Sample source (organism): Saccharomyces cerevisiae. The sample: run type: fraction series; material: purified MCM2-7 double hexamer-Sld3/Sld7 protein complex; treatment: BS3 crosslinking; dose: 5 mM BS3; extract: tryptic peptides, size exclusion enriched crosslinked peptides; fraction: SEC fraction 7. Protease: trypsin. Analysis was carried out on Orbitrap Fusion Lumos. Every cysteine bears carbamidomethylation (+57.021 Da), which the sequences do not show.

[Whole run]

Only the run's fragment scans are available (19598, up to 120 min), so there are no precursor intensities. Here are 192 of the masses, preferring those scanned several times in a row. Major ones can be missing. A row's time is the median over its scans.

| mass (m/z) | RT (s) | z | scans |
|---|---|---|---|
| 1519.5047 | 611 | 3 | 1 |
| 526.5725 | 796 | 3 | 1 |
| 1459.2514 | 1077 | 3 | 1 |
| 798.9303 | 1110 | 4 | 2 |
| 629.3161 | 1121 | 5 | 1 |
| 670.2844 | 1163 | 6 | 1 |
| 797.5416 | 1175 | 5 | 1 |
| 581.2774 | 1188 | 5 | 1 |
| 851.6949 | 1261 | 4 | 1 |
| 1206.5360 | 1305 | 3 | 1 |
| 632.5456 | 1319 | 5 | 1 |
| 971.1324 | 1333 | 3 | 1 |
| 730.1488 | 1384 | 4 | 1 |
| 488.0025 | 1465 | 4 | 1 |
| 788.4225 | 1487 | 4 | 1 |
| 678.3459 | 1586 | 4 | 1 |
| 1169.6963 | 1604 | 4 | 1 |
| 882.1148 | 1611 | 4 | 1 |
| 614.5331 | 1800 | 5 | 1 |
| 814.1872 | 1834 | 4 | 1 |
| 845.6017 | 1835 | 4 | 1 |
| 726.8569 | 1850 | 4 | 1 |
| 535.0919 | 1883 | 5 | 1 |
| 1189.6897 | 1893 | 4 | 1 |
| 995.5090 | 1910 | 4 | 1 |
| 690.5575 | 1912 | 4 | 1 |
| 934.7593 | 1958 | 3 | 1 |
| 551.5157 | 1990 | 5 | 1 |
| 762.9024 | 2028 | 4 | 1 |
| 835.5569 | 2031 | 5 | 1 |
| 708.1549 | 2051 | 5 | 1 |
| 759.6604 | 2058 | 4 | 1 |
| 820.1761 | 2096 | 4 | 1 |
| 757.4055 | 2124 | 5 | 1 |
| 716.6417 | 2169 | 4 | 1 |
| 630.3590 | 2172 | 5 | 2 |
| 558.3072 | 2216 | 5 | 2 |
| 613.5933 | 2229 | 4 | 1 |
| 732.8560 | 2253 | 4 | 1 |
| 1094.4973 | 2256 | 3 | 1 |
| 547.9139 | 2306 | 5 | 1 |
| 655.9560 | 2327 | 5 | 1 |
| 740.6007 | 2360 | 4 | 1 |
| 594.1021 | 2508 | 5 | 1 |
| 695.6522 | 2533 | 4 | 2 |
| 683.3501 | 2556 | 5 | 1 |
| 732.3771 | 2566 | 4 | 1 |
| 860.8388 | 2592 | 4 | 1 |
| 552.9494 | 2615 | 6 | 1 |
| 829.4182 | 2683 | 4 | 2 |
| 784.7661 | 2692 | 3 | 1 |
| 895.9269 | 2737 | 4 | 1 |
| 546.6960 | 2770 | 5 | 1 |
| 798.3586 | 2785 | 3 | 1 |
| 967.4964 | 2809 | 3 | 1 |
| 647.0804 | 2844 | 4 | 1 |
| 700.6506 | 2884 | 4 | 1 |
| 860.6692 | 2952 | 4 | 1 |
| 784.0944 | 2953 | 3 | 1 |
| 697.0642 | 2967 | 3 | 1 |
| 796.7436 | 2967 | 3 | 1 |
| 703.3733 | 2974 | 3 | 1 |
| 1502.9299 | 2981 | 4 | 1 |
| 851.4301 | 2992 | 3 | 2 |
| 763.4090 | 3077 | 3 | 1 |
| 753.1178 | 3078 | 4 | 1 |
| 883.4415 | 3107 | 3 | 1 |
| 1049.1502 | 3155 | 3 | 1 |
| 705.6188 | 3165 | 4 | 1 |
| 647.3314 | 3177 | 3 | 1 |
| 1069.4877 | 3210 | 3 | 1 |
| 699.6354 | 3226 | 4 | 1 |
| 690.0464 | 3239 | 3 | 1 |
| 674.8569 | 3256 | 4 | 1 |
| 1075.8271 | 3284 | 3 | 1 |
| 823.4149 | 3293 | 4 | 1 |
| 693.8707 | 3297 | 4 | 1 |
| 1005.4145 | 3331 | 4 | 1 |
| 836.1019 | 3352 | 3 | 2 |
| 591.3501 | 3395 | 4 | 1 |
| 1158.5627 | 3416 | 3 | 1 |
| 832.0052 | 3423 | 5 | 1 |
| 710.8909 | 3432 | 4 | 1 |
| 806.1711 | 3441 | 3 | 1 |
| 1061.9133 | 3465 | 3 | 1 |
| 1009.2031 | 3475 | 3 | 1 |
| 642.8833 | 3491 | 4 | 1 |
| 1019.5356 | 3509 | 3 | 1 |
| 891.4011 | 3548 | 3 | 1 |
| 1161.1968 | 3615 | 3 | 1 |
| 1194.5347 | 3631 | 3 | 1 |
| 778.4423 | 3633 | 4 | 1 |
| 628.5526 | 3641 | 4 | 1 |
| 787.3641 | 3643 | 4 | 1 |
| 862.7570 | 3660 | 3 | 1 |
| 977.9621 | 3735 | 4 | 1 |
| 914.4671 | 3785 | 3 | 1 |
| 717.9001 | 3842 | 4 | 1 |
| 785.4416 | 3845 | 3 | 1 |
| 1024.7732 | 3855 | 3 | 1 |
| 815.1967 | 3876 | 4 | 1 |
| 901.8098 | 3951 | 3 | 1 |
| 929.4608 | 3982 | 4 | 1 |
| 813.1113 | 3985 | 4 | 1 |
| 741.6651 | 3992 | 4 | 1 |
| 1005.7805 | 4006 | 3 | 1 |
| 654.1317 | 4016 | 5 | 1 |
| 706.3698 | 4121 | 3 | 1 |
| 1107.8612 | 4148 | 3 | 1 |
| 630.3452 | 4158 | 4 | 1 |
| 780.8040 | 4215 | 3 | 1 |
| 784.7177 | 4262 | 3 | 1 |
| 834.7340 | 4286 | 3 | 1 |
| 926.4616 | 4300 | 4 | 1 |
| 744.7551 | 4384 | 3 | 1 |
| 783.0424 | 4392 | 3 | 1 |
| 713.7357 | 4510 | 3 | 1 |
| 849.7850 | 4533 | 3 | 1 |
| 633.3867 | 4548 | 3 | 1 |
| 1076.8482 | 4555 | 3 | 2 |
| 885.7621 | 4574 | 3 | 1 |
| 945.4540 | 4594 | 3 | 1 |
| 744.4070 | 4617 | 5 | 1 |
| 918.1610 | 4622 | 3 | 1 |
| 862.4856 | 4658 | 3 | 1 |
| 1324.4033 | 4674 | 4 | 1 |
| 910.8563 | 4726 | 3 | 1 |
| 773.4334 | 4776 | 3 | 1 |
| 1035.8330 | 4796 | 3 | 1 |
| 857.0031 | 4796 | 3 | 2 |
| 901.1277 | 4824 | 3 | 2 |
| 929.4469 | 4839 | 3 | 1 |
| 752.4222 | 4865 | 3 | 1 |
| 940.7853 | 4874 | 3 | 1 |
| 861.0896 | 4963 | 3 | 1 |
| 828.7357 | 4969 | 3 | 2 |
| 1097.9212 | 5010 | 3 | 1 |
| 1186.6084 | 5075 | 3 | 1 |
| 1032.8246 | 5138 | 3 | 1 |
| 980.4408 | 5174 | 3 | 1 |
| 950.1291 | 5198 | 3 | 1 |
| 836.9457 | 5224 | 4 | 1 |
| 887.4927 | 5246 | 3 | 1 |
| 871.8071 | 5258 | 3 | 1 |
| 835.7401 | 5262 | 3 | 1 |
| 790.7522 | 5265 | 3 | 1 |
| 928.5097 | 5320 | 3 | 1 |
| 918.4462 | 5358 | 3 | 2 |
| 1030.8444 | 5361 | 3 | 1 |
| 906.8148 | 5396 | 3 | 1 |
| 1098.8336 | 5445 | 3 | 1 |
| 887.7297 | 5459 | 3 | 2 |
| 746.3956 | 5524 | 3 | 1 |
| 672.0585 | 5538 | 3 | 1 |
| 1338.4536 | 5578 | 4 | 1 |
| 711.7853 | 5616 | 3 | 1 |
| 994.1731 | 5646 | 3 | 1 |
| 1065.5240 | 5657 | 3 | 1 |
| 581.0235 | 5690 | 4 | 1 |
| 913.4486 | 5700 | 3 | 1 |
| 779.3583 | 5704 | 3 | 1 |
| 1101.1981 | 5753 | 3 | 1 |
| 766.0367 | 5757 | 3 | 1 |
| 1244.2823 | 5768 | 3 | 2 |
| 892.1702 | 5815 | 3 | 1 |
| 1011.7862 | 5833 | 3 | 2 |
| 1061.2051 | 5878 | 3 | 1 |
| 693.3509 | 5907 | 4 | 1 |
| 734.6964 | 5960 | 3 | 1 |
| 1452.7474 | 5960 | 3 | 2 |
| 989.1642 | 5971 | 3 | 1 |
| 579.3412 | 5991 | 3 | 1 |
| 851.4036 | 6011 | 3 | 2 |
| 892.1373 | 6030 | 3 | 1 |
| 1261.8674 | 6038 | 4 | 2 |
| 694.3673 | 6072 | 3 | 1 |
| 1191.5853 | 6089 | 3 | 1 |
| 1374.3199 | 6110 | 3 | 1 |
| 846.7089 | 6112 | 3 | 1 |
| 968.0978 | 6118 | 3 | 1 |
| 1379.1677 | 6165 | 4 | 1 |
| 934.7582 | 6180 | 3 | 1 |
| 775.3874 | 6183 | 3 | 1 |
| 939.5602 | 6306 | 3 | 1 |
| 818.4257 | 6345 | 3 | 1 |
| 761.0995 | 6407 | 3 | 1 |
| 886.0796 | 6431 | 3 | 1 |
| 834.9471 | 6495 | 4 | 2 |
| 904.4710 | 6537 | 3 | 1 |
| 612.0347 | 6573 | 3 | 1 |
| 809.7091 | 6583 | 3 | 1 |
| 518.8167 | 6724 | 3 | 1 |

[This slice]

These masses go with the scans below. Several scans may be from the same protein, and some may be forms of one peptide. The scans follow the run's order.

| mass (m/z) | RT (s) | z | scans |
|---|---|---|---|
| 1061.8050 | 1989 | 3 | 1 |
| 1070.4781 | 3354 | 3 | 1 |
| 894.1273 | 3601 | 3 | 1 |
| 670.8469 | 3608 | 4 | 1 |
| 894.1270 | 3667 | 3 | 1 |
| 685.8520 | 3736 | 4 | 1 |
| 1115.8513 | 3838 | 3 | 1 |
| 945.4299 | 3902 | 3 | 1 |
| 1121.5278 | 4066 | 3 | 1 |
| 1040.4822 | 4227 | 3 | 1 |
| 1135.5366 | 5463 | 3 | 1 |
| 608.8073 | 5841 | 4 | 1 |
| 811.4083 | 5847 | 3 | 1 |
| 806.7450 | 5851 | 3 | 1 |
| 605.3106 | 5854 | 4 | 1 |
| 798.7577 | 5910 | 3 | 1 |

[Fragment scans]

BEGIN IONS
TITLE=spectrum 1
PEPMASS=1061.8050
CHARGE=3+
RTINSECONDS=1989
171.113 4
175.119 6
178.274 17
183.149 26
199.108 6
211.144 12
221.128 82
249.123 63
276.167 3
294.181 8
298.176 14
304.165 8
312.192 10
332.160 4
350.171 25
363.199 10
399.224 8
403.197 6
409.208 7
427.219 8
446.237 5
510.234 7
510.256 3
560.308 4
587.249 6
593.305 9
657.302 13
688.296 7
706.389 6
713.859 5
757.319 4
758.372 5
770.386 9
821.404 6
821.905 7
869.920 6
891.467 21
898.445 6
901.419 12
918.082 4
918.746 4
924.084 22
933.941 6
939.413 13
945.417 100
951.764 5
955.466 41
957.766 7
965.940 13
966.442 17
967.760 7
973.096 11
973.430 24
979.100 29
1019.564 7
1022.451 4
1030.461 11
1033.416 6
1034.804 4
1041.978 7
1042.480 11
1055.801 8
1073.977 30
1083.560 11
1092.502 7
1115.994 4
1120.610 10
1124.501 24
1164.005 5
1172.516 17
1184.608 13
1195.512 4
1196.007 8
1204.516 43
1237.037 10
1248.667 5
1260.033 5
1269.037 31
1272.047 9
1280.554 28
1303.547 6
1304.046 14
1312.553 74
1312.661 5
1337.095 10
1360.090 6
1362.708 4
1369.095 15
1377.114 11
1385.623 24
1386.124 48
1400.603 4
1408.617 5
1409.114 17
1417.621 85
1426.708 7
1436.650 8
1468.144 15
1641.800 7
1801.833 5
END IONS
Peak labels: 175.119 y1 +R | 276.167 y2 +T | 363.199 y3 +S | 510.234 y4 +M(+15.99) | 657.302 y5 +F | 770.386 y6 +L | 898.445 y7 +Q | 955.466 y8 +G | 1083.560 y9 +K | 1184.608 y10 +T | 1312.661 y11 +Q | 1426.708 y12 +N | 713.859 y12^2+ | 1641.800 y14 +SQ | 821.404 y14^2+ | 1801.833 y15 +C | 901.419 y15^2+ | 965.940 y16^2+ +E | 1030.461 y17^2+ +E | 1073.977 y18^2+ +S | 1204.516 y20^2+ +CT | 1269.037 y21^2+ +E | 1312.553 y22^2+ +S | 1369.095 y23^2+ +L | 1417.621 y24^2+ +P | 945.417 y24^3+ | 1468.144 y25^2+ +T | 979.100 y25^3+ | 249.123 b2 +TF | 350.171 b3 +T | 560.308 b5 +PL | 1124.501 b10 | 446.237 y4-CH4SO | 593.305 y5-CH4SO | 706.389 y6-CH4SO | 891.467 y8-CH4SO | 1019.564 y9-CH4SO | 1120.610 y10-CH4SO | 1248.667 y11-CH4SO | 1362.708 y12-CH4SO | 933.941 y16-CH4SO^2+ | 1041.978 y18-CH4SO^2+ | 1115.994 y19-NH3^2+ | 1172.516 y20-CH4SO^2+ | 1195.512 y20-H2O^2+ | 1196.007 y20-NH3^2+ | 1237.037 y21-CH4SO^2+ | 1260.033 y21-H2O^2+ | 1280.554 y22-CH4SO^2+ | 1303.547 y22-H2O^2+ | 1304.046 y22-NH3^2+ | 1337.095 y23-CH4SO^2+ | 1360.090 y23-H2O^2+ | 1385.623 y24-CH4SO^2+ | 1408.617 y24-H2O^2+ | 1409.114 y24-NH3^2+ | 332.160 b3-H2O | 758.372 b7-H2O | 221.128 a2 | 1055.801 parent-H2O^3+ | 171.113 int. TP-CO | 183.149 int. PL-CO | 199.108 int. TP | 211.144 int. PL | 294.181 int. TPL-H2O | 298.176 int. PLS | 312.192 int. TPL | 399.224 int. TPLS | 427.219 int. PLSE | 587.249 int. PLSEC | 688.296 int. PLSECT | 821.905 y14^2+ isotope | 966.442 y16^2+ isotope | 1042.480 y18-CH4SO^2+ isotope | 1386.124 y24-CH4SO^2+ isotope
Shortlist:
#1 TFTPLSECTSEECSQNQTKGQLFM(+15.99)STR, confident
Protein: DNA replication licensing factor MCM7 (MCM7, P38132)

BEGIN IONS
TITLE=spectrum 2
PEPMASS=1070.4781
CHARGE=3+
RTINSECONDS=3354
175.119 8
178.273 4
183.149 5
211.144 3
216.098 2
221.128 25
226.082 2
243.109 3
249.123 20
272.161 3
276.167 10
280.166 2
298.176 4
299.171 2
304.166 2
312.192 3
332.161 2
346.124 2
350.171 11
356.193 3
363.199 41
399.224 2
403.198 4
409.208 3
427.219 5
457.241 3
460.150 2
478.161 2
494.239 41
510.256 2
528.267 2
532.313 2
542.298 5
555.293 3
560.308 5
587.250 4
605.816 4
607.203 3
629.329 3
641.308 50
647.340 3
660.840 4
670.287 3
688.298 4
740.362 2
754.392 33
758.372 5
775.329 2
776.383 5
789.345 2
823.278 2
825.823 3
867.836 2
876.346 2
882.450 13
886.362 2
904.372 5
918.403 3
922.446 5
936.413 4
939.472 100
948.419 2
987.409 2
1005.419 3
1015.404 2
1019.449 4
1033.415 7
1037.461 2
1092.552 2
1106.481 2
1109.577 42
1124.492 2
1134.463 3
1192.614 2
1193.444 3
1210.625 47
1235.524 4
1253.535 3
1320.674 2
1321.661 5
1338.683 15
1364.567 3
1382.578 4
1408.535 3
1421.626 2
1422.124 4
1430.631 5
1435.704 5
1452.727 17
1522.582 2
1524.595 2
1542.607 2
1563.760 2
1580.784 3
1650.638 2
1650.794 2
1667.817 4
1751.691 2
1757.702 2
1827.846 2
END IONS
Against scan 1, this peptide measures about 26.02 Da heavier. The peaks in common include scan 1's b2, b3, b5, b10, y1, y2 and y3. Shifted by that mass: that scan's y9 to 1109.577, y10 to 1210.625, y11 to 1338.683, y12 to 1452.727, y14 to 1667.817.
Peak labels: 175.119 y1 +R | 276.167 y2 +T | 363.199 y3 +S | 494.239 y4 +M | 641.308 y5 +F | 754.392 y6 +L | 882.450 y7 +Q | 939.472 y8 +G | 1109.577 y9 +K(+42.01) | 555.293 y9^2+ | 1210.625 y10 +T | 605.816 y10^2+ | 1338.683 y11 +Q | 1452.727 y12 +N | 1580.784 y13 +Q | 1667.817 y14 +S | 1827.846 y15 +C | 1430.631 y24^2+ | 249.123 b2 +TF | 350.171 b3 +T | 560.308 b5 +PL | 647.340 b6 +S | 776.383 b7 +E | 936.413 b8 +C | 1037.461 b9 +T | 1124.492 b10 +S | 1253.535 b11 +E | 1382.578 b12 +E | 1542.607 b13 +C | 1757.702 b15 +SQ | 922.446 y8-NH3 | 1092.552 y9-NH3 | 1192.614 y10-H2O | 1320.674 y11-H2O | 1321.661 y11-NH3 | 660.840 y11-H2O^2+ | 1435.704 y12-NH3 | 1563.760 y13-NH3 | 1650.794 y14-NH3 | 1421.626 y24-H2O^2+ | 1422.124 y24-NH3^2+ | 332.161 b3-H2O | 542.298 b5-H2O | 629.329 b6-H2O | 758.372 b7-H2O | 918.403 b8-H2O | 1019.449 b9-H2O | 1106.481 b10-H2O | 1235.524 b11-H2O | 1364.567 b12-H2O | 1524.595 b13-H2O | 221.128 a2 | 532.313 a5 | 183.149 int. PL-CO | 211.144 int. PL | 216.098 int. SQ | 243.109 int. QN | 272.161 int. TK(+42.01) | 280.166 int. PLS-H2O | 298.176 int. PLS | 299.171 int. GQL | 312.192 int. TPL | 346.124 int. SEE | 356.193 int. K(+42.01)GQ | 399.224 int. TPLS | 427.219 int. PLSE | 457.241 int. QTK(+42.01)G | 478.161 int. SECT | 587.250 int. PLSEC | 688.298 int. PLSECT
Shortlist:
#1 TFTPLSECTSEECSQNQTK(+42.01)GQLFMSTR, fairly confident
Protein: DNA replication licensing factor MCM7 (MCM7, P38132)

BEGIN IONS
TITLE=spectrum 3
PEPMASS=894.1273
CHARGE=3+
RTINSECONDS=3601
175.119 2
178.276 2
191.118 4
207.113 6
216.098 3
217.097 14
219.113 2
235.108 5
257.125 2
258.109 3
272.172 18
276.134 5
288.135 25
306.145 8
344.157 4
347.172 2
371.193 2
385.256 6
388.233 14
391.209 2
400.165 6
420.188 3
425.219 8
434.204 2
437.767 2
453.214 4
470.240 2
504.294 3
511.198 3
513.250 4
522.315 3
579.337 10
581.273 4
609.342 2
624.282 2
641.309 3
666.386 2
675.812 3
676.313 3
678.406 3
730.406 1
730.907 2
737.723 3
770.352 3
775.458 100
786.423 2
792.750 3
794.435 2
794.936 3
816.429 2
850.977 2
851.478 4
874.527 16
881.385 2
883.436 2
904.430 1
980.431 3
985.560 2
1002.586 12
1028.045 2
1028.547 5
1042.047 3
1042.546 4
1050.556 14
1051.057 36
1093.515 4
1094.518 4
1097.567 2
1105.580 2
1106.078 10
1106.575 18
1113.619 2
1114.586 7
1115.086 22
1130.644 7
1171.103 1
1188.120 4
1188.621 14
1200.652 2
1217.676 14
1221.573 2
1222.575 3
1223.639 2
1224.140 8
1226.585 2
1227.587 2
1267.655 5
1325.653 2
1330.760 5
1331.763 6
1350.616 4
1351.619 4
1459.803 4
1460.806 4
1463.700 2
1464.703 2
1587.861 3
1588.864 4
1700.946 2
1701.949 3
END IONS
Peak labels: 175.119 y1 +R | 272.172 y2 +P | 385.256 y3 +I | 522.315 y4 +H | 579.337 y5 +G | 678.406 y6 +V | 775.458 y7 +P | 388.233 y7^2+ | 874.527 y8 +V | 437.767 y8^2+ | 1002.586 y9 +Q | 1130.644 y10 +Q | 1217.676 y11 +S | 609.342 y11^2+ | 1330.760 y12 +L | 1459.803 y13 +E | 730.406 y13^2+ | 1587.861 y14 +Q | 794.435 y14^2+ | 1700.946 y15 +I | 850.977 y15^2+ | 1050.556 y18^2+ +E(-18.01)CK | 1114.586 y19^2+ +Q | 1188.120 y20^2+ +F | 1223.639 y21^2+ +A | 235.108 b2 +FS | 306.145 b3 +A | 453.214 b4 +F | 581.273 b5 +Q | 980.431 b8 +E(-18.01)CK | 1093.515 b9 +I | 1221.573 b10 +Q | 1350.616 b11 +E | 675.812 b11^2+ | 1463.700 b12 +L | 985.560 y9-NH3 | 1113.619 y10-NH3 | 1200.652 y11-NH3 | 1042.047 y18-NH3^2+ | 1105.580 y19-H2O^2+ | 1106.078 y19-NH3^2+ | 217.097 b2-H2O | 288.135 b3-H2O | 207.113 a2 | 425.219 a4 | 191.118 int. AF-CO | 216.098 int. SQ | 219.113 int. AF | 257.125 int. QQ | 258.109 int. QE | 276.134 int. FQ | 344.157 int. SQQ | 347.172 int. AFQ | 371.193 int. IQE | 391.209 int. PVGH | 400.165 int. E(-18.01)CK | 434.204 int. SAFQ | 504.294 int. PVGHI | 513.250 int. E(-18.01)CKI | 676.313 b11^2+ isotope | 730.907 y13^2+ isotope | 794.936 y14^2+ isotope | 851.478 y15^2+ isotope | 1042.546 y18-NH3^2+ isotope | 1094.518 b9 isotope | 1106.575 y19-NH3^2+ isotope | 1222.575 b10 isotope | 1331.763 y12 isotope | 1351.619 b11 isotope | 1460.806 y13 isotope | 1464.703 b12 isotope | 1588.864 y14 isotope | 1701.949 y15 isotope
Shortlist:
#1 FSAFQE(-18.01)CKIQELSQQVPVGHIPR, fairly confident
Protein: DNA replication licensing factor MCM7 (MCM7, P38132)

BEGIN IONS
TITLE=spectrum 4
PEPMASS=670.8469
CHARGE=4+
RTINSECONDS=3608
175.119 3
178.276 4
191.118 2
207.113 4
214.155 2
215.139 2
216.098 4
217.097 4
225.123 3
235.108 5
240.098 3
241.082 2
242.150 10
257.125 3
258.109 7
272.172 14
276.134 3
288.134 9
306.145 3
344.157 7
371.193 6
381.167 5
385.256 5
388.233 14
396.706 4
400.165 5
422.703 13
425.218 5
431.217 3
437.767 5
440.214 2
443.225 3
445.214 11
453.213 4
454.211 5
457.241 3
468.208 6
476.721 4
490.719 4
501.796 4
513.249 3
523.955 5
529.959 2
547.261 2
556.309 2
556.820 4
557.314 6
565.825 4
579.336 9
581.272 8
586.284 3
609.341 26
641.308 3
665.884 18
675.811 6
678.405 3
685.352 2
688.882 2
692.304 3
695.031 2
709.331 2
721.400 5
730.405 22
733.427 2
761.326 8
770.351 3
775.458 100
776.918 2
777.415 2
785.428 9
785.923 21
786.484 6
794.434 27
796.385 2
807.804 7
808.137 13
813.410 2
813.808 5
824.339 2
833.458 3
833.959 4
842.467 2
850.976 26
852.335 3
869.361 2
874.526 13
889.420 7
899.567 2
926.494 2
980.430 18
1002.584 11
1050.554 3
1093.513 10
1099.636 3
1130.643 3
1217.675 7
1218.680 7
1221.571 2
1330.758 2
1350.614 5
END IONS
Same neutral mass as scan 3, in a different charge state and at about the same time. Recurring here: scan 3's y10, y11, y11^2+, y12, y13^2+, y14^2+, y15^2+ and y18^2+.
Peak labels: 175.119 y1 +R | 272.172 y2 +P | 385.256 y3 +I | 579.336 y5 +GH | 678.405 y6 +V | 775.458 y7 +P | 388.233 y7^2+ | 874.526 y8 +V | 437.767 y8^2+ | 1002.584 y9 +Q | 501.796 y9^2+ | 1130.643 y10 +Q | 565.825 y10^2+ | 1217.675 y11 +S | 609.341 y11^2+ | 1330.758 y12 +L | 665.884 y12^2+ | 730.405 y13^2+ +E | 794.434 y14^2+ +Q | 529.959 y14^3+ | 850.976 y15^2+ +I | 1050.554 y18^2+ +E(-18.01)CK | 235.108 b2 +FS | 306.145 b3 +A | 453.213 b4 +F | 581.272 b5 +Q | 692.304 b6 +E(-18.01) | 852.335 b7 +C | 980.430 b8 +K | 490.719 b8^2+ | 1093.513 b9 +I | 547.261 b9^2+ | 1221.571 b10 +Q | 1350.614 b11 +E | 675.811 b11^2+ | 557.314 y10-NH3^2+ | 721.400 y13-H2O^2+ | 785.428 y14-H2O^2+ | 785.923 y14-NH3^2+ | 842.467 y15-NH3^2+ | 217.097 b2-H2O | 288.134 b3-H2O | 207.113 a2 | 425.218 a4 | 824.339 a7 | 214.155 int. IQ-CO | 216.098 int. SQ | 240.098 int. QE(-18.01) | 242.150 int. IQ | 257.125 int. QQ | 258.109 int. QE | 276.134 int. FQ | 344.157 int. SQQ | 371.193 int. IQE | 400.165 int. E(-18.01)CK | 443.225 int. SQQV | 457.241 int. LSQQ | 513.249 int. E(-18.01)CKI | 1218.680 y11 isotope
Shortlist:
#1 FSAFQE(-18.01)CKIQELSQQVPVGHIPR, fairly confident
Protein: DNA replication licensing factor MCM7 (MCM7, P38132)

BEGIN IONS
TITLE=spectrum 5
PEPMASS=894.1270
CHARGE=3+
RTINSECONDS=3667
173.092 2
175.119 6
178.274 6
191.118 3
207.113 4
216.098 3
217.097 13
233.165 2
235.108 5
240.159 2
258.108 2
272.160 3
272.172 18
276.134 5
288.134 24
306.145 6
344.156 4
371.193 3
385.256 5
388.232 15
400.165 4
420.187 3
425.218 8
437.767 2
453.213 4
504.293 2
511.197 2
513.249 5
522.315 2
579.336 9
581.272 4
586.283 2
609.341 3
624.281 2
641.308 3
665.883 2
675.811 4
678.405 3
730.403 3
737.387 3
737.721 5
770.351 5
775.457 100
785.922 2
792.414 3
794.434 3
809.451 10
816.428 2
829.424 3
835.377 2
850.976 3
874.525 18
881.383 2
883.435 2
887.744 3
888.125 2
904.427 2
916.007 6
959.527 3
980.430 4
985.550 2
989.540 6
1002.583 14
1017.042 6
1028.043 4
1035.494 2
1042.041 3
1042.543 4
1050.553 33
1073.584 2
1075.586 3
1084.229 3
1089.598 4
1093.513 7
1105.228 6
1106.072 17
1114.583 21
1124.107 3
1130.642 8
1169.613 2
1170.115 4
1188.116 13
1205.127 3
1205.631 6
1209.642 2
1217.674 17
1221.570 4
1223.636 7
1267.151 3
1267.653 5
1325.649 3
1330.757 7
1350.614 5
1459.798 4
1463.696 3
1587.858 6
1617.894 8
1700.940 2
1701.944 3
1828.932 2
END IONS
Same neutral mass as scan 4, at another charge. Shared peaks include that scan's y11, y11^2+, y12, y12^2+, y13^2+, y14^2+, y15^2+ and y18^2+.
Peak labels: 175.119 y1 +R | 272.172 y2 +P | 385.256 y3 +I | 522.315 y4 +H | 579.336 y5 +G | 678.405 y6 +V | 775.457 y7 +P | 388.232 y7^2+ | 874.525 y8 +V | 437.767 y8^2+ | 1002.583 y9 +Q | 1130.642 y10 +Q | 1217.674 y11 +S | 609.341 y11^2+ | 1330.757 y12 +L | 665.883 y12^2+ | 1459.798 y13 +E | 730.403 y13^2+ | 1587.858 y14 +Q | 794.434 y14^2+ | 1700.940 y15 +I | 850.976 y15^2+ | 1050.553 y18^2+ +E(-18.01)CK | 1114.583 y19^2+ +Q | 1188.116 y20^2+ +F | 792.414 y20^3+ | 1223.636 y21^2+ +A | 1267.151 y22^2+ +S | 235.108 b2 +FS | 306.145 b3 +A | 453.213 b4 +F | 581.272 b5 +Q | 980.430 b8 +E(-18.01)CK | 1093.513 b9 +I | 1221.570 b10 +Q | 1350.614 b11 +E | 675.811 b11^2+ | 1463.696 b12 +L | 985.550 y9-NH3 | 785.922 y14-NH3^2+ | 1042.041 y18-NH3^2+ | 1106.072 y19-NH3^2+ | 217.097 b2-H2O | 288.134 b3-H2O | 207.113 a2 | 425.218 a4 | 888.125 parent-H2O^3+ | 216.098 int. SQ | 258.108 int. QE | 276.134 int. FQ | 344.156 int. SQQ | 371.193 int. IQE | 400.165 int. E(-18.01)CK | 504.293 int. PVGHI | 513.249 int. E(-18.01)CKI | 1042.543 y18-NH3^2+ isotope | 1267.653 y22^2+ isotope | 1701.944 y15 isotope
Shortlist:
#1 FSAFQE(-18.01)CKIQELSQQVPVGHIPR, fairly confident
Protein: DNA replication licensing factor MCM7 (MCM7, P38132)

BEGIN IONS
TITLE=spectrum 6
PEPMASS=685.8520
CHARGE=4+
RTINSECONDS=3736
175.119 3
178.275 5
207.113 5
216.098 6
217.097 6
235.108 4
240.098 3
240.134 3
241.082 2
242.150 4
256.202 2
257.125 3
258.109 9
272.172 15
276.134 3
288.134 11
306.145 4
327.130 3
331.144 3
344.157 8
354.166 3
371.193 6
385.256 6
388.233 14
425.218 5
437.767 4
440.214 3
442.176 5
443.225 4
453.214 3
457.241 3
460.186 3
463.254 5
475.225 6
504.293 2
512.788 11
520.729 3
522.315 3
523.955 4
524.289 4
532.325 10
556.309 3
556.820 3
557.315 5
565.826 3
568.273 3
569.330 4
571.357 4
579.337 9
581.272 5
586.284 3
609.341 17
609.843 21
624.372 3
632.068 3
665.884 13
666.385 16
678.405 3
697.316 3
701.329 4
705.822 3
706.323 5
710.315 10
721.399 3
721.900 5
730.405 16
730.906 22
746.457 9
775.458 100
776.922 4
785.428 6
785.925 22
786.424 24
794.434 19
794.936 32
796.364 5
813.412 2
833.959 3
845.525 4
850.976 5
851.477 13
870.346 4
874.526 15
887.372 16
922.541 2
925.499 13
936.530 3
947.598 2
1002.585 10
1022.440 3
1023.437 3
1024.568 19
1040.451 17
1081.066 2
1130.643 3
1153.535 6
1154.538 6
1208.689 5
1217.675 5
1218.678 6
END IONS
Compared with scan 3, the neutral mass is about 60.02 Da heavier. Shared peaks include that scan's y8^2+, y9, y10, y11, y11^2+, y13^2+, y14^2+ and y15^2+. Shifted by that mass, divided by the ion's charge: scan 3's b8 to 1040.451, b9 to 1153.535, b11^2+ to 705.822.
Peak labels: 175.119 y1 +R | 272.172 y2 +P | 385.256 y3 +I | 522.315 y4 +H | 579.337 y5 +G | 678.405 y6 +V | 775.458 y7 +P | 388.233 y7^2+ | 874.526 y8 +V | 437.767 y8^2+ | 1002.585 y9 +Q | 1130.643 y10 +Q | 565.826 y10^2+ | 1217.675 y11 +S | 609.341 y11^2+ | 665.884 y12^2+ +L | 730.405 y13^2+ +E | 794.434 y14^2+ +Q | 850.976 y15^2+ +I | 235.108 b2 +FS | 306.145 b3 +A | 453.214 b4 +F | 581.272 b5 +Q | 710.315 b6 +E | 870.346 b7 +C | 1040.451 b8 +K(+42.01) | 520.729 b8^2+ | 1153.535 b9 +I | 705.822 b11^2+ +QE | 557.315 y10-NH3^2+ | 721.399 y13-H2O^2+ | 785.428 y14-H2O^2+ | 785.925 y14-NH3^2+ | 217.097 b2-H2O | 288.134 b3-H2O | 1022.440 b8-H2O | 207.113 a2 | 425.218 a4 | 216.098 int. SQ | 240.098 int. QE-H2O | 242.150 int. IQ | 257.125 int. QQ | 258.109 int. QE | 276.134 int. FQ | 331.144 int. CK(+42.01) | 344.157 int. SQQ | 371.193 int. IQE | 442.176 int. ECK(+42.01)-H2O | 443.225 int. SQQV | 457.241 int. LSQQ | 460.186 int. ECK(+42.01) | 504.293 int. PVGHI | 609.843 y11^2+ isotope | 666.385 y12^2+ isotope | 706.323 b11^2+ isotope | 721.900 y13-H2O^2+ isotope | 730.906 y13^2+ isotope | 786.424 y14-NH3^2+ isotope | 794.936 y14^2+ isotope | 1023.437 b8-H2O isotope | 1154.538 b9 isotope | 1218.678 y11 isotope
Shortlist:
#1 FSAFQECK(+42.01)IQELSQQVPVGHIPR, fairly confident
Protein: DNA replication licensing factor MCM7 (MCM7, P38132)

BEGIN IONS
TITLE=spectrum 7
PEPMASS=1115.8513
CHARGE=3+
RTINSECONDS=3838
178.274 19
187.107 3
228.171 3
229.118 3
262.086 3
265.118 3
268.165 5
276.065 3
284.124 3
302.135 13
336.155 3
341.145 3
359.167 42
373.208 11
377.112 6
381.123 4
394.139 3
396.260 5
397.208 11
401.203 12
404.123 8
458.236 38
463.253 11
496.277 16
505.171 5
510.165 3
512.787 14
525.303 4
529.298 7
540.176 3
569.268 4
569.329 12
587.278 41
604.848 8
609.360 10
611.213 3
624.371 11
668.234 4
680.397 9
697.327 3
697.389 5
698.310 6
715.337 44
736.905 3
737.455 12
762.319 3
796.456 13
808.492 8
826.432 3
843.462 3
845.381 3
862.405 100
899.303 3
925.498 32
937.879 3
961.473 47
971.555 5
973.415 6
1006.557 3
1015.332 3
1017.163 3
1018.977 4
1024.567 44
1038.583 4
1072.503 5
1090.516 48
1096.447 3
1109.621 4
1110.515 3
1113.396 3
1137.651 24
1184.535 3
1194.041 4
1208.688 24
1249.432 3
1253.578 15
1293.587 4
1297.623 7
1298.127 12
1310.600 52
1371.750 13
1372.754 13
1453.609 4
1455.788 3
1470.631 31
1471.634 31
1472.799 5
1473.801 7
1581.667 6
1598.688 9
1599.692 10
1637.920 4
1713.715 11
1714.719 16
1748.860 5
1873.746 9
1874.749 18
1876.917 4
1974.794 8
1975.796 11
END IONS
Peak labels: 359.167 y3 +N(-17.03)SR | 458.236 y4 +V | 587.278 y5 +E | 715.337 y6 +Q | 862.405 y7 +F | 961.473 y8 +V | 1090.516 y9 +E | 1253.578 y10 +Y | 1310.600 y11 +G | 1470.631 y12 +C | 1598.688 y13 +Q | 1713.715 y14 +D | 1873.746 y15 +C | 1974.794 y16 +T | 187.107 b2 +VS | 302.135 b3 +D | 401.203 b4 +V | 529.298 b5 +K | 697.389 b7 +PA | 796.456 b8 +V | 925.498 b9 +E | 463.253 b9^2+ | 1024.567 b10 +V | 512.787 b10^2+ | 1137.651 b11 +I | 569.329 b11^2+ | 1208.688 b12 +A | 604.848 b12^2+ | 1371.750 b13 +Y | 1472.799 b14 +T | 736.905 b14^2+ | 569.268 y5-H2O | 697.327 y6-H2O | 698.310 y6-NH3 | 845.381 y7-NH3 | 1072.503 y9-H2O | 1453.609 y12-NH3 | 1581.667 y13-NH3 | 1096.447 y18-NH3^2+ | 284.124 b3-H2O | 1006.557 b10-H2O | 1184.535 b21-NH3^2+ | 373.208 a4 | 228.171 int. VK | 229.118 int. VE | 262.086 int. TC | 265.118 int. YT | 268.165 int. PAV | 276.065 int. CD | 336.155 int. AYT | 377.112 int. TCD | 381.123 int. CGY | 396.260 int. VKPA | 397.208 int. PAVE | 404.123 int. CDQ | 496.277 int. PAVEV | 505.171 int. TCDQ | 510.165 int. CGYE | 540.176 int. YTCD | 609.360 int. PAVEVI | 1372.754 b13 isotope | 1471.634 y12 isotope | 1473.801 b14 isotope | 1599.692 y13 isotope | 1714.719 y14 isotope | 1874.749 y15 isotope | 1975.796 y16 isotope
Shortlist:
#1 VSDVKPAVEVIAYTCDQCGYEVFQEVN(-17.03)SR, leaning
Protein: DNA replication licensing factor MCM7 (MCM7, P38132), if the peptide is right

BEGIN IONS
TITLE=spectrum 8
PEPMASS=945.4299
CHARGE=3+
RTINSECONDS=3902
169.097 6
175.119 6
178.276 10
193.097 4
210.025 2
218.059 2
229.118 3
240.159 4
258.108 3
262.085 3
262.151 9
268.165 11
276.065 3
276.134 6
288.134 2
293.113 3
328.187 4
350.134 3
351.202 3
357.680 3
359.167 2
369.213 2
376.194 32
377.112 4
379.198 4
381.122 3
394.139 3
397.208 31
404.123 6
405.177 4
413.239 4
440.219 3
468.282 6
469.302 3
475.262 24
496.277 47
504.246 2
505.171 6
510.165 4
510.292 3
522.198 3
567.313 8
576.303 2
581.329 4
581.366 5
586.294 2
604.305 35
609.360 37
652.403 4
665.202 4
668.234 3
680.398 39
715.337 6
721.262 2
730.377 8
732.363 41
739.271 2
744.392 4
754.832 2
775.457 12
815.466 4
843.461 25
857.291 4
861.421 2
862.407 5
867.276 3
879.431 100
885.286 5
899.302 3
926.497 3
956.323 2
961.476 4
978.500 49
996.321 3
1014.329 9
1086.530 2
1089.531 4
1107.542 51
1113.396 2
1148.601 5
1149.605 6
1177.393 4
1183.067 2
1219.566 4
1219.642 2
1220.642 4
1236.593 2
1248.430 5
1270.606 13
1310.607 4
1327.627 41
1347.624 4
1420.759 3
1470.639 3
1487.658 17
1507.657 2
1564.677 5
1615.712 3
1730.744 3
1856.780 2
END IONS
Peak labels: 175.119 y1 +R | 262.151 y2 +S | 376.194 y3 +N | 475.262 y4 +V | 604.305 y5 +E | 732.363 y6 +Q | 879.431 y7 +F | 440.219 y7^2+ | 978.500 y8 +V | 1107.542 y9 +E | 1270.606 y10 +Y | 1327.627 y11 +G | 1487.658 y12 +C | 1615.712 y13 +Q | 1730.744 y14 +D | 169.097 b2 +PA | 268.165 b3 +V | 397.208 b4 +E | 496.277 b5 +V | 609.360 b6 +I | 680.398 b7 +A | 843.461 b8 +Y | 1219.566 b11 +TCD | 1347.624 b12 +Q | 1507.657 b13 +C | 1564.677 b14 +G | 1856.780 b16 +YE | 359.167 y3-NH3 | 586.294 y5-H2O | 715.337 y6-NH3 | 357.680 y6-H2O^2+ | 861.421 y7-H2O | 862.407 y7-NH3 | 961.476 y8-NH3 | 1089.531 y9-H2O | 1310.607 y11-NH3 | 1470.639 y12-NH3 | 379.198 b4-H2O | 926.497 b9-H2O | 1086.530 b10-H2O | 369.213 a4 | 468.282 a5 | 581.366 a6 | 652.403 a7 | 815.466 a8 | 218.059 int. CG | 229.118 int. VE | 258.108 int. QE | 262.085 int. TC | 276.065 int. CD | 276.134 int. FQ | 293.113 int. YE | 328.187 int. VEV | 350.134 int. GYE | 377.112 int. TCD | 381.122 int. CGY | 404.123 int. CDQ | 405.177 int. FQE | 413.239 int. EVIA | 504.246 int. EVFQ | 505.171 int. TCDQ | 510.165 int. CGYE
Shortlist:
#1 PAVEVIAYTCDQCGYEVFQEVNSR, confident
Protein: DNA replication licensing factor MCM7 (MCM7, P38132)

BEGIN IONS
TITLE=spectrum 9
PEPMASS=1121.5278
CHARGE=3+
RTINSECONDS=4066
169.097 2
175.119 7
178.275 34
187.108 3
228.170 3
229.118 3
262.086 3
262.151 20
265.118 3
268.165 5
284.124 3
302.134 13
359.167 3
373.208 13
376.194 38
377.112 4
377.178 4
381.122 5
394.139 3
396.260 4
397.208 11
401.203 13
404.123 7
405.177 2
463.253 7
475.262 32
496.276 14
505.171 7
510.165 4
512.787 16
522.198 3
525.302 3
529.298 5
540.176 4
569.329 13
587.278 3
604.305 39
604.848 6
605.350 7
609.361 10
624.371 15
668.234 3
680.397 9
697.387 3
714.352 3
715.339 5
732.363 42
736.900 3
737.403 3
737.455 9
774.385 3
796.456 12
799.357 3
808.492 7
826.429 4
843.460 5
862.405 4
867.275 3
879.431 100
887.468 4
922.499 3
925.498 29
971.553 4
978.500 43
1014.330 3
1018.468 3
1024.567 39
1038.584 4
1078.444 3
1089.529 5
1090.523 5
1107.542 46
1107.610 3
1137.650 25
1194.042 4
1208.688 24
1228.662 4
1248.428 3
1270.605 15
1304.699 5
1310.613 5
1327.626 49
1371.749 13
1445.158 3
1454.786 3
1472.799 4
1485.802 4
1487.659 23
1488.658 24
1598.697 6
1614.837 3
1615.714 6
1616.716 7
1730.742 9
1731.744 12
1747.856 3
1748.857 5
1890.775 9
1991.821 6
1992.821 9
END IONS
Against scan 8, the neutral mass is about 528.29 Da heavier. Shared peaks include that scan's y7, y8, y9, y10, y11, y12, y13 and y14. Shifted by that mass: scan 8's b2 to 697.387 (b7 here), b3 to 796.456 (b8 here), b4 to 925.498 (b9 here), b5 to 1024.567 (b10 here), b6 to 1137.650 (b11 here).
Peak labels: 175.119 y1 +R | 262.151 y2 +S | 376.194 y3 +N | 475.262 y4 +V | 604.305 y5 +E | 732.363 y6 +Q | 879.431 y7 +F | 978.500 y8 +V | 1107.542 y9 +E | 1270.605 y10 +Y | 1327.626 y11 +G | 1487.659 y12 +C | 1615.714 y13 +Q | 1730.742 y14 +D | 1890.775 y15 +C | 1991.821 y16 +T | 187.108 b2 +VS | 302.134 b3 +D | 401.203 b4 +V | 529.298 b5 +K | 697.387 b7 +PA | 796.456 b8 +V | 925.498 b9 +E | 463.253 b9^2+ | 1024.567 b10 +V | 512.787 b10^2+ | 1137.650 b11 +I | 569.329 b11^2+ | 1208.688 b12 +A | 604.848 b12^2+ | 1371.749 b13 +Y | 1472.799 b14 +T | 736.900 b14^2+ | 1747.856 b16 +CD | 1018.468 b18^2+ +QC | 359.167 y3-NH3 | 587.278 y5-NH3 | 714.352 y6-H2O | 715.339 y6-NH3 | 862.405 y7-NH3 | 1089.529 y9-H2O | 1090.523 y9-NH3 | 1598.697 y13-NH3 | 799.357 y13-H2O^2+ | 169.097 b2-H2O | 284.124 b3-H2O | 1454.786 b14-H2O | 373.208 a4 | 228.170 int. VK | 229.118 int. VE | 262.086 int. TC | 265.118 int. YT | 268.165 int. PAV | 377.112 int. TCD | 381.122 int. CGY | 396.260 int. VKPA | 397.208 int. PAVE | 404.123 int. CDQ | 405.177 int. FQE | 496.276 int. PAVEV | 505.171 int. TCDQ | 510.165 int. CGYE | 540.176 int. YTCD | 609.361 int. PAVEVI | 605.350 b12^2+ isotope | 737.403 b14^2+ isotope | 1488.658 y12 isotope | 1616.716 y13 isotope | 1731.744 y14 isotope | 1748.857 b16 isotope | 1992.821 y16 isotope
Shortlist:
#1 VSDVKPAVEVIAYTCDQCGYEVFQEVNSR, confident
Protein: DNA replication licensing factor MCM7 (MCM7, P38132)

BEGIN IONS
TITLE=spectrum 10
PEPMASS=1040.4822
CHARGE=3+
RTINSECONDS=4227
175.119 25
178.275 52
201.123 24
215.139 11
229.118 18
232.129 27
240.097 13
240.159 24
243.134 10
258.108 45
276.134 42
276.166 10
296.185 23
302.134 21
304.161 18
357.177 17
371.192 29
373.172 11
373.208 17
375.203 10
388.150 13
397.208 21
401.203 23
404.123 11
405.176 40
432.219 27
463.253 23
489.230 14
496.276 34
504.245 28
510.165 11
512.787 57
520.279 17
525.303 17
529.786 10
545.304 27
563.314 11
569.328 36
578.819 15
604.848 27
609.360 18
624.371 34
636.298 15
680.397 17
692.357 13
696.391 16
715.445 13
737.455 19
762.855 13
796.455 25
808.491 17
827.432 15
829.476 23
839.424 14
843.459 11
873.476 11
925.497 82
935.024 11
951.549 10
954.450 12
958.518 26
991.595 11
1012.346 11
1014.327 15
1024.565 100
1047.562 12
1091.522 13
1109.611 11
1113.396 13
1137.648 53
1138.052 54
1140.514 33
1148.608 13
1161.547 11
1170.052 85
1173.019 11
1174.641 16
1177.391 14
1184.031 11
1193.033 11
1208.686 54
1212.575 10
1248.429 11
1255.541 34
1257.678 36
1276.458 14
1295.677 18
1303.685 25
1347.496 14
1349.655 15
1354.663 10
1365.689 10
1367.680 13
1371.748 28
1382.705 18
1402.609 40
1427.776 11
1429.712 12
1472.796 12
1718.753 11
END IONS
Against scan 9, the neutral mass is about 243.14 Da lighter. Recurring here: that scan's b10, b10^2+, b11, b11^2+, b12, b12^2+, b13 and b14. Shifted by that mass: that scan's y4 to 232.129 (y2 here), y6 to 489.230 (y4 here), y7 to 636.298 (y5 here).
Peak labels: 232.129 y2 +VN | 489.230 y4 +QE | 636.298 y5 +F | 302.134 b3 +VSD | 401.203 b4 +V | 796.455 b8 | 925.497 b9 +E | 463.253 b9^2+ | 1024.565 b10 +V | 512.787 b10^2+ | 1137.648 b11 +I | 569.328 b11^2+ | 1208.686 b12 +A | 604.848 b12^2+ | 1371.748 b13 +Y | 1472.796 b14 +T | 1193.033 b21^2+ | 1184.031 b21-H2O^2+ | 373.208 a4 | 357.177 int. QEV | 375.203 int. VFQ | 397.208 int. PAVE | 404.123 int. CDQ | 405.176 int. FQE | 496.276 int. PAVEV | 504.245 int. EVFQ | 510.165 int. CGYE | 609.360 int. PAVEVI
Shortlist:
#1 VSDVKPAVEVIAYTCDQCGYEVFQEVN, confident
Protein: DNA replication licensing factor MCM7 (MCM7, P38132)

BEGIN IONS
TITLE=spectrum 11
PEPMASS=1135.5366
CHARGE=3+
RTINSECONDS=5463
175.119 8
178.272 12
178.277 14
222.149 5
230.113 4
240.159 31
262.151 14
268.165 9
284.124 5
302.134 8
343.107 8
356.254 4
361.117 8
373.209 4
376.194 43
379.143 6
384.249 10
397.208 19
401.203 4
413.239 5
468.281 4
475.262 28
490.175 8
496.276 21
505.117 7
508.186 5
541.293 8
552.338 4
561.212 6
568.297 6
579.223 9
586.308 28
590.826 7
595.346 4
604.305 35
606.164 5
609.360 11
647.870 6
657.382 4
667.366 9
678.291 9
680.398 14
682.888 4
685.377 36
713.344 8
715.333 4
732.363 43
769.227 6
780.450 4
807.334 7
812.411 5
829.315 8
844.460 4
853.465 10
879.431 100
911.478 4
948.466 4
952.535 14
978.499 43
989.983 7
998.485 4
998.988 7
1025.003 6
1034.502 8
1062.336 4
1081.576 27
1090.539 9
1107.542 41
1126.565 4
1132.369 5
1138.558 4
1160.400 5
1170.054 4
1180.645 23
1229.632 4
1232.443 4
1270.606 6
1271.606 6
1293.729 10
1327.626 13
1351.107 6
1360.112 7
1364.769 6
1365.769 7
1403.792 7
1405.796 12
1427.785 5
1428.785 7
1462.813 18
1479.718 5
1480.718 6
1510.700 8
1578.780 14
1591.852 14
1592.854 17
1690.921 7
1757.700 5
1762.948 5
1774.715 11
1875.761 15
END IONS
Against scan 9, the neutral mass is about 42.03 Da heavier. The peaks in common include that scan's y4, y5, y6, y7, y8, y9, y10 and y11.
Peak labels: 175.119 y1 +R | 262.151 y2 +S | 376.194 y3 +N | 475.262 y4 +V | 604.305 y5 +E | 732.363 y6 +Q | 879.431 y7 +F | 978.499 y8 +V | 1107.542 y9 +E | 1270.606 y10 +Y | 1327.626 y11 +G | 302.134 b3 +VSD | 401.203 b4 +V | 715.333 y6-NH3 | 1360.112 y23-H2O^2+ | 284.124 b3-H2O | 373.209 a4 | 268.165 int. PAV | 397.208 int. PAVE | 413.239 int. EVIA | 496.276 int. PAVEV | 609.360 int. PAVEVI | 1271.606 y10 isotope
Shortlist:
#1 VSDVK(+42.01)PAVEVIAYTCDQCGYEVFQEVNSR, fairly confident
Protein: DNA replication licensing factor MCM7 (MCM7, P38132)

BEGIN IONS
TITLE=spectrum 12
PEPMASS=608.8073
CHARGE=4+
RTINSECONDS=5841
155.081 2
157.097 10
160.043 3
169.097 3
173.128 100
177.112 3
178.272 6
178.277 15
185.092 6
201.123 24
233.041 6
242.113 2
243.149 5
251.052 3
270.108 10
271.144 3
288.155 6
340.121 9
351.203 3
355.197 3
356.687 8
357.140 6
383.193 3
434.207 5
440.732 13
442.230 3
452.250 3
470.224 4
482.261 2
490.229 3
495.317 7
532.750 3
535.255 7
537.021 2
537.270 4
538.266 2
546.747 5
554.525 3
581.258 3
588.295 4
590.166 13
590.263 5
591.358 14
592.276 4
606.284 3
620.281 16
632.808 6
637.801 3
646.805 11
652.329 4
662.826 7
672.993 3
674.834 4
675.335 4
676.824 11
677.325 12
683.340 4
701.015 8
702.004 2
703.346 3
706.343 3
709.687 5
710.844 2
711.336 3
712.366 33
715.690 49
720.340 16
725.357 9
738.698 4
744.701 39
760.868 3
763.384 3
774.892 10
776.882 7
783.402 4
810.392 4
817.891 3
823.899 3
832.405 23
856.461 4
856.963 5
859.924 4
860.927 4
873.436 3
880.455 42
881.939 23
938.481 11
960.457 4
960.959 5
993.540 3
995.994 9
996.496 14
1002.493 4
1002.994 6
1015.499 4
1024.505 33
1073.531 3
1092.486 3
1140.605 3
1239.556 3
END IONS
Peak labels: none made
Shortlist: no reliable match

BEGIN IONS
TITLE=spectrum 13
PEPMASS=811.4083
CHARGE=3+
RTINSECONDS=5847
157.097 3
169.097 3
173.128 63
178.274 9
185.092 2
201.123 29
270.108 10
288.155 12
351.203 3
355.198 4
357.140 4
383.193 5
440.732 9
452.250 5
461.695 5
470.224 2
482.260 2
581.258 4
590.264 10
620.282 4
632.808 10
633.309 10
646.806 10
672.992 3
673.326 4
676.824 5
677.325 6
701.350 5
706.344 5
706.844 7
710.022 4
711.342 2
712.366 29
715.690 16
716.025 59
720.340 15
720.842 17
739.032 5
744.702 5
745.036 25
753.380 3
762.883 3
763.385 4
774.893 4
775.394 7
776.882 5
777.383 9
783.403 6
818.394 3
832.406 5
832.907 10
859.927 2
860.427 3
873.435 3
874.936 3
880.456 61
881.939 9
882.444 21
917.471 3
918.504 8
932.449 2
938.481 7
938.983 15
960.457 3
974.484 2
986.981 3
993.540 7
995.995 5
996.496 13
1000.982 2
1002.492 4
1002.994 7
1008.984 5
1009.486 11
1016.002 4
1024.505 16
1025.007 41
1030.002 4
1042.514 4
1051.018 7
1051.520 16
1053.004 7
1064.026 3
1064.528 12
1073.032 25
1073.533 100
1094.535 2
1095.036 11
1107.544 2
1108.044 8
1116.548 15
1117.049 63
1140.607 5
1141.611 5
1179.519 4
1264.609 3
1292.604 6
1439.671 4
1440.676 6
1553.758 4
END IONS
Peak labels: 351.203 y3 +GFK | 452.250 y4 +T | 712.366 y6 +PY | 783.403 y7 +A | 880.456 y8 +P | 440.732 y8^2+ | 993.540 y9 +L | 1140.607 y10 +F | 832.406 y15^2+ | 881.939 y16^2+ +V | 938.481 y17^2+ +I | 995.995 y18^2+ +D | 1024.505 y19^2+ +G | 1073.032 y20^2+ +P | 715.690 y20^3+ | 1116.548 y21^2+ +S | 744.702 y21^3+ | 201.123 b2 +SL | 288.155 b3 +S | 1179.519 b12 | 1292.604 b13 +I | 1439.671 b14 +F | 986.981 y18-H2O^2+ | 1016.002 y19-NH3^2+ | 1064.026 y20-H2O^2+ | 1064.528 y20-NH3^2+ | 1107.544 y21-H2O^2+ | 1108.044 y21-NH3^2+ | 173.128 a2 | 1264.609 a13 | 270.108 int. PGD | 355.198 int. LSPG | 357.140 int. SPGD | 383.193 int. PGDI | 482.260 int. PGDIV | 938.983 y17^2+ isotope | 1141.611 y10 isotope | 1440.676 b14 isotope
Shortlist:
#1 SLSPGDIVDVTGIFLPAPYTGFK plus a calcium ion in place of two protons (+37.947 Da), site not determined, fairly confident
Protein: DNA replication licensing factor MCM7 (MCM7, P38132)

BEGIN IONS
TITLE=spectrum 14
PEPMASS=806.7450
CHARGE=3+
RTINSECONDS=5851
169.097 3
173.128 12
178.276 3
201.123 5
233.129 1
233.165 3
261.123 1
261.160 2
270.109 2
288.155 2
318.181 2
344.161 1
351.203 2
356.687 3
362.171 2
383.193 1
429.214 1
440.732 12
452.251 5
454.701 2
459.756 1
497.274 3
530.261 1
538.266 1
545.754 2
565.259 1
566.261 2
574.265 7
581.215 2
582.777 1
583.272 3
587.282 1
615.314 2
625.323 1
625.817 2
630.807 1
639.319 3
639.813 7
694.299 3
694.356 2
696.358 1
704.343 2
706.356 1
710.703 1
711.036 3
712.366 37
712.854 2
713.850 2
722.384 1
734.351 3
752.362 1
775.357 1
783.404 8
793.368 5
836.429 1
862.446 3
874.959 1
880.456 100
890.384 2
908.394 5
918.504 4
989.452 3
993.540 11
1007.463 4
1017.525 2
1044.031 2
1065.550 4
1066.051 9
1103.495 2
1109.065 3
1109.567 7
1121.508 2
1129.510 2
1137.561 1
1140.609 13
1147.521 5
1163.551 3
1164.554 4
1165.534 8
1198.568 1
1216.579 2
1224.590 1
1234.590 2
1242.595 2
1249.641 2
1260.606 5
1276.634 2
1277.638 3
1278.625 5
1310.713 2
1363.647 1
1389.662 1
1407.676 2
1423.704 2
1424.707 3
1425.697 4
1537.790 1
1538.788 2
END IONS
Compared with scan 13, this peptide measures about 13.99 Da lighter. The peaks in common include that scan's y3, y4, y6, y7, y8, y8^2+, y9 and y10. Moved by the same mass: that scan's b12 to 1165.534, b13 to 1278.625, b14 to 1425.697.
Peak labels: 351.203 y3 +GFK | 452.251 y4 +T | 615.314 y5 +Y | 712.366 y6 +P | 356.687 y6^2+ | 783.404 y7 +A | 880.456 y8 +P | 440.732 y8^2+ | 993.540 y9 +L | 497.274 y9^2+ | 1140.609 y10 +F | 1310.713 y12 +GI | 201.123 b2 +SL | 288.155 b3 +S | 581.215 b6 +PGD(+23.96) | 694.299 b7 +I | 793.368 b8 +V | 908.394 b9 +D | 1007.463 b10 +V | 1165.534 b12 +TG | 1278.625 b13 +I | 1425.697 b14 +F | 694.356 y6-H2O | 862.446 y8-H2O | 775.357 b8-H2O | 890.384 b9-H2O | 989.452 b10-H2O | 1147.521 b12-H2O | 1260.606 b13-H2O | 1407.676 b14-H2O | 173.128 a2 | 169.097 int. PA | 233.129 int. PY-CO | 233.165 int. IF-CO | 261.123 int. PY | 261.160 int. IF | 318.181 int. GIF | 344.161 int. PYT-H2O | 362.171 int. PYT | 429.214 int. PAPY | 530.261 int. PAPYT | 566.261 int. PYTGF | 587.282 int. PAPYTG
Shortlist:
#1 SLSPGDIVDVTGIFLPAPYTGFK + an aluminium ion in place of three protons (+23.958 Da) (site open), fairly confident
Protein: DNA replication licensing factor MCM7 (MCM7, P38132)

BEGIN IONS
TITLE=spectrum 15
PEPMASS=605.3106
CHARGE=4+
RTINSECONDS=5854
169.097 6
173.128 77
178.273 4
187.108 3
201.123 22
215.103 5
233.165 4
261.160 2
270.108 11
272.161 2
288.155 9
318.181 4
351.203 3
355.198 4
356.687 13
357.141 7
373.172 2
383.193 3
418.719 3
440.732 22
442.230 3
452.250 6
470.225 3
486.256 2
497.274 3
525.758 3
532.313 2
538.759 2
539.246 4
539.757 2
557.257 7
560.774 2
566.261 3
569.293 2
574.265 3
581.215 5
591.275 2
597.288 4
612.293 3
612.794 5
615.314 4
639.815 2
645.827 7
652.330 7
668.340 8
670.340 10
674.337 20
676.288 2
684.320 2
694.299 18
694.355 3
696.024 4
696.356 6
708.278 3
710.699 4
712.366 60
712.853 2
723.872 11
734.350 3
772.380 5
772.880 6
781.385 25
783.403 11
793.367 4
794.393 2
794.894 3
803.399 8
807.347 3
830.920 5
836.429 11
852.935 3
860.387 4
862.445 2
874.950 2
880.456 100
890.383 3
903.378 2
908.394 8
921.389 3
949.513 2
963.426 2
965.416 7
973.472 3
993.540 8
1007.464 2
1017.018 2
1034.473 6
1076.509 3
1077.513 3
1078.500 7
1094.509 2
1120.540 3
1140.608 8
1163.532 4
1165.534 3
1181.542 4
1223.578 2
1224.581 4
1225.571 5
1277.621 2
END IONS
The same neutral mass as scan 14, at another charge and at about the same time. A modification may sit on another residue here, which would move the fragments between the two sites. Shared peaks include that scan's y6, y6^2+, y7, y8, y8^2+, y9, y9^2+ and y10.
Peak labels: 351.203 y3 +GFK | 452.250 y4 +T | 615.314 y5 +Y | 712.366 y6 +P | 356.687 y6^2+ | 783.403 y7 +A | 880.456 y8 +P | 440.732 y8^2+ | 993.540 y9 +L | 497.274 y9^2+ | 1140.608 y10 +F | 874.950 y16^2+ | 201.123 b2 +SL | 288.155 b3 +S | 442.230 b5 +PG | 557.257 b6 +D | 670.340 b7 +I | 908.394 b9 +VD(+23.96) | 1007.464 b10 +V | 1165.534 b12 +TG | 694.355 y6-H2O | 862.445 y8-H2O | 539.246 b6-H2O | 652.330 b7-H2O | 890.383 b9-H2O | 173.128 a2 | 169.097 int. PA | 233.165 int. IF-CO | 261.160 int. IF | 270.108 int. PGD | 272.161 int. TGI | 318.181 int. GIF | 355.198 int. LSPG | 357.141 int. SPGD | 383.193 int. PGDI | 566.261 int. PYTGF
Shortlist:
#1 SLSPGDIVDVTGIFLPAPYTGFK with an aluminium ion in place of three protons (+23.958 Da) (unlocalised), fairly confident
Protein: DNA replication licensing factor MCM7 (MCM7, P38132)

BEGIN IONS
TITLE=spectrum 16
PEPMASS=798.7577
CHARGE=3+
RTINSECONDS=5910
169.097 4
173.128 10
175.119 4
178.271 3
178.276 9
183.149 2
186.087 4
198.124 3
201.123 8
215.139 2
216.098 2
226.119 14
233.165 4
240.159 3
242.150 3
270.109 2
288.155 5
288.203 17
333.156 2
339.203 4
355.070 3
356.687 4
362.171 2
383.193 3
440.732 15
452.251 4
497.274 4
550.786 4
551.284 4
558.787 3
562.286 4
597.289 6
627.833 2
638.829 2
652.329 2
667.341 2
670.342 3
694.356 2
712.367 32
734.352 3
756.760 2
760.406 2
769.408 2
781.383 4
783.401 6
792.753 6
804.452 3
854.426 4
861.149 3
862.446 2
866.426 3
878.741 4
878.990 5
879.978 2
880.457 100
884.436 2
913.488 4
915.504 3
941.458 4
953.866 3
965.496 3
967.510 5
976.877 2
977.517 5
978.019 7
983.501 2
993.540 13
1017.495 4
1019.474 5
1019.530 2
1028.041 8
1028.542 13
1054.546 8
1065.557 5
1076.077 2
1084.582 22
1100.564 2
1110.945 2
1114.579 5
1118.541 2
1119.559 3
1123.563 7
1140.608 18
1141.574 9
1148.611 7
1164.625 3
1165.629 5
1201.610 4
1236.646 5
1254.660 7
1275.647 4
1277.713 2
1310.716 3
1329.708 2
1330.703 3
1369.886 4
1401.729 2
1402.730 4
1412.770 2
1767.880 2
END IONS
Relative to scan 14, this peptide measures about 23.96 Da lighter. The peaks in common include that scan's y6^2+, y7, y8, y8^2+, y9, y9^2+, y10 and y12. Shifted by that mass: scan 14's b7 to 670.342, b8 to 769.408, b9 to 884.436, b10 to 983.501, b12 to 1141.574.
Peak labels: 452.251 y4 | 712.367 y6 +PY | 356.687 y6^2+ | 783.401 y7 +A | 880.457 y8 +P | 440.732 y8^2+ | 993.540 y9 +L | 497.274 y9^2+ | 1140.608 y10 +F | 1310.716 y12 +GI | 201.123 b2 +SL | 288.155 b3 +S | 670.342 b7 | 769.408 b8 +V | 884.436 b9 +D | 983.501 b10 +V | 1141.574 b12 +TG | 1254.660 b13 +I | 1401.729 b14 +F | 694.356 y6-H2O | 862.446 y8-H2O | 652.329 b7-H2O | 866.426 b9-H2O | 965.496 b10-H2O | 1123.563 b12-H2O | 1236.646 b13-H2O | 173.128 a2 | 792.753 parent-H2O^3+ | 169.097 int. PA | 270.109 int. PGD | 362.171 int. PYT | 383.193 int. PGDI | 597.289 int. PGDIVD | 1402.730 b14 isotope
Shortlist:
#1 SLSPGDIVDVTGIFLPAPYTGFK, confident
Protein: DNA replication licensing factor MCM7 (MCM7, P38132)

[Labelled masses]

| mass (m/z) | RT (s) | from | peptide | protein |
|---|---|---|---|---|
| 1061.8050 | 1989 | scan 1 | TFTPLSECTSEECSQNQTKGQLFM(+15.99)STR | MCM7 |
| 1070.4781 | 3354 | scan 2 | TFTPLSECTSEECSQNQTK(+42.01)GQLFMSTR | MCM7 |
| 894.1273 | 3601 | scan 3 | FSAFQE(-18.01)CKIQELSQQVPVGHIPR | MCM7 |
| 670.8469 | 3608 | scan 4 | FSAFQE(-18.01)CKIQELSQQVPVGHIPR | MCM7 |
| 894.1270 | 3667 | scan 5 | FSAFQE(-18.01)CKIQELSQQVPVGHIPR | MCM7 |
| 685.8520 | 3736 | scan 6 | FSAFQECK(+42.01)IQELSQQVPVGHIPR | MCM7 |
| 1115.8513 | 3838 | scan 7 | VSDVKPAVEVIAYTCDQCGYEVFQEVN(-17.03)SR (uncertain) | MCM7, if the peptide is right |
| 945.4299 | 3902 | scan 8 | PAVEVIAYTCDQCGYEVFQEVNSR | MCM7 |
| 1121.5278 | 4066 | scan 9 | VSDVKPAVEVIAYTCDQCGYEVFQEVNSR | MCM7 |
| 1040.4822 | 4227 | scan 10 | VSDVKPAVEVIAYTCDQCGYEVFQEVN | MCM7 |
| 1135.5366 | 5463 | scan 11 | VSDVK(+42.01)PAVEVIAYTCDQCGYEVFQEVNSR | MCM7 |
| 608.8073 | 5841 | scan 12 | unlabelled | - |
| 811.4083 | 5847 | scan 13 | SLSPGDIVDVTGIFLPAPYTGFK plus a calcium ion in place of two protons (+37.947 Da), site not determined | MCM7 |
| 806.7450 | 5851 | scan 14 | SLSPGDIVDVTGIFLPAPYTGFK and an aluminium ion in place of three protons (+23.958 Da), position not fixed by the fragments | MCM7 |
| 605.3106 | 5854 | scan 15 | SLSPGDIVDVTGIFLPAPYTGFK and an aluminium ion in place of three protons (+23.958 Da), position not fixed by the fragments | MCM7 |
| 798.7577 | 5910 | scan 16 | SLSPGDIVDVTGIFLPAPYTGFK | MCM7 |

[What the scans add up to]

- Scans 1, 2, 3, 4, 5, 6, 8, 9, 10, 11, 13, 14, 15 and 16: 6 peptides of DNA replication licensing factor MCM7 (MCM7, P38132). These scans cover residues 248-303, 307-329 and 342-364 of its 845 residues. Scan 7 may belong here too.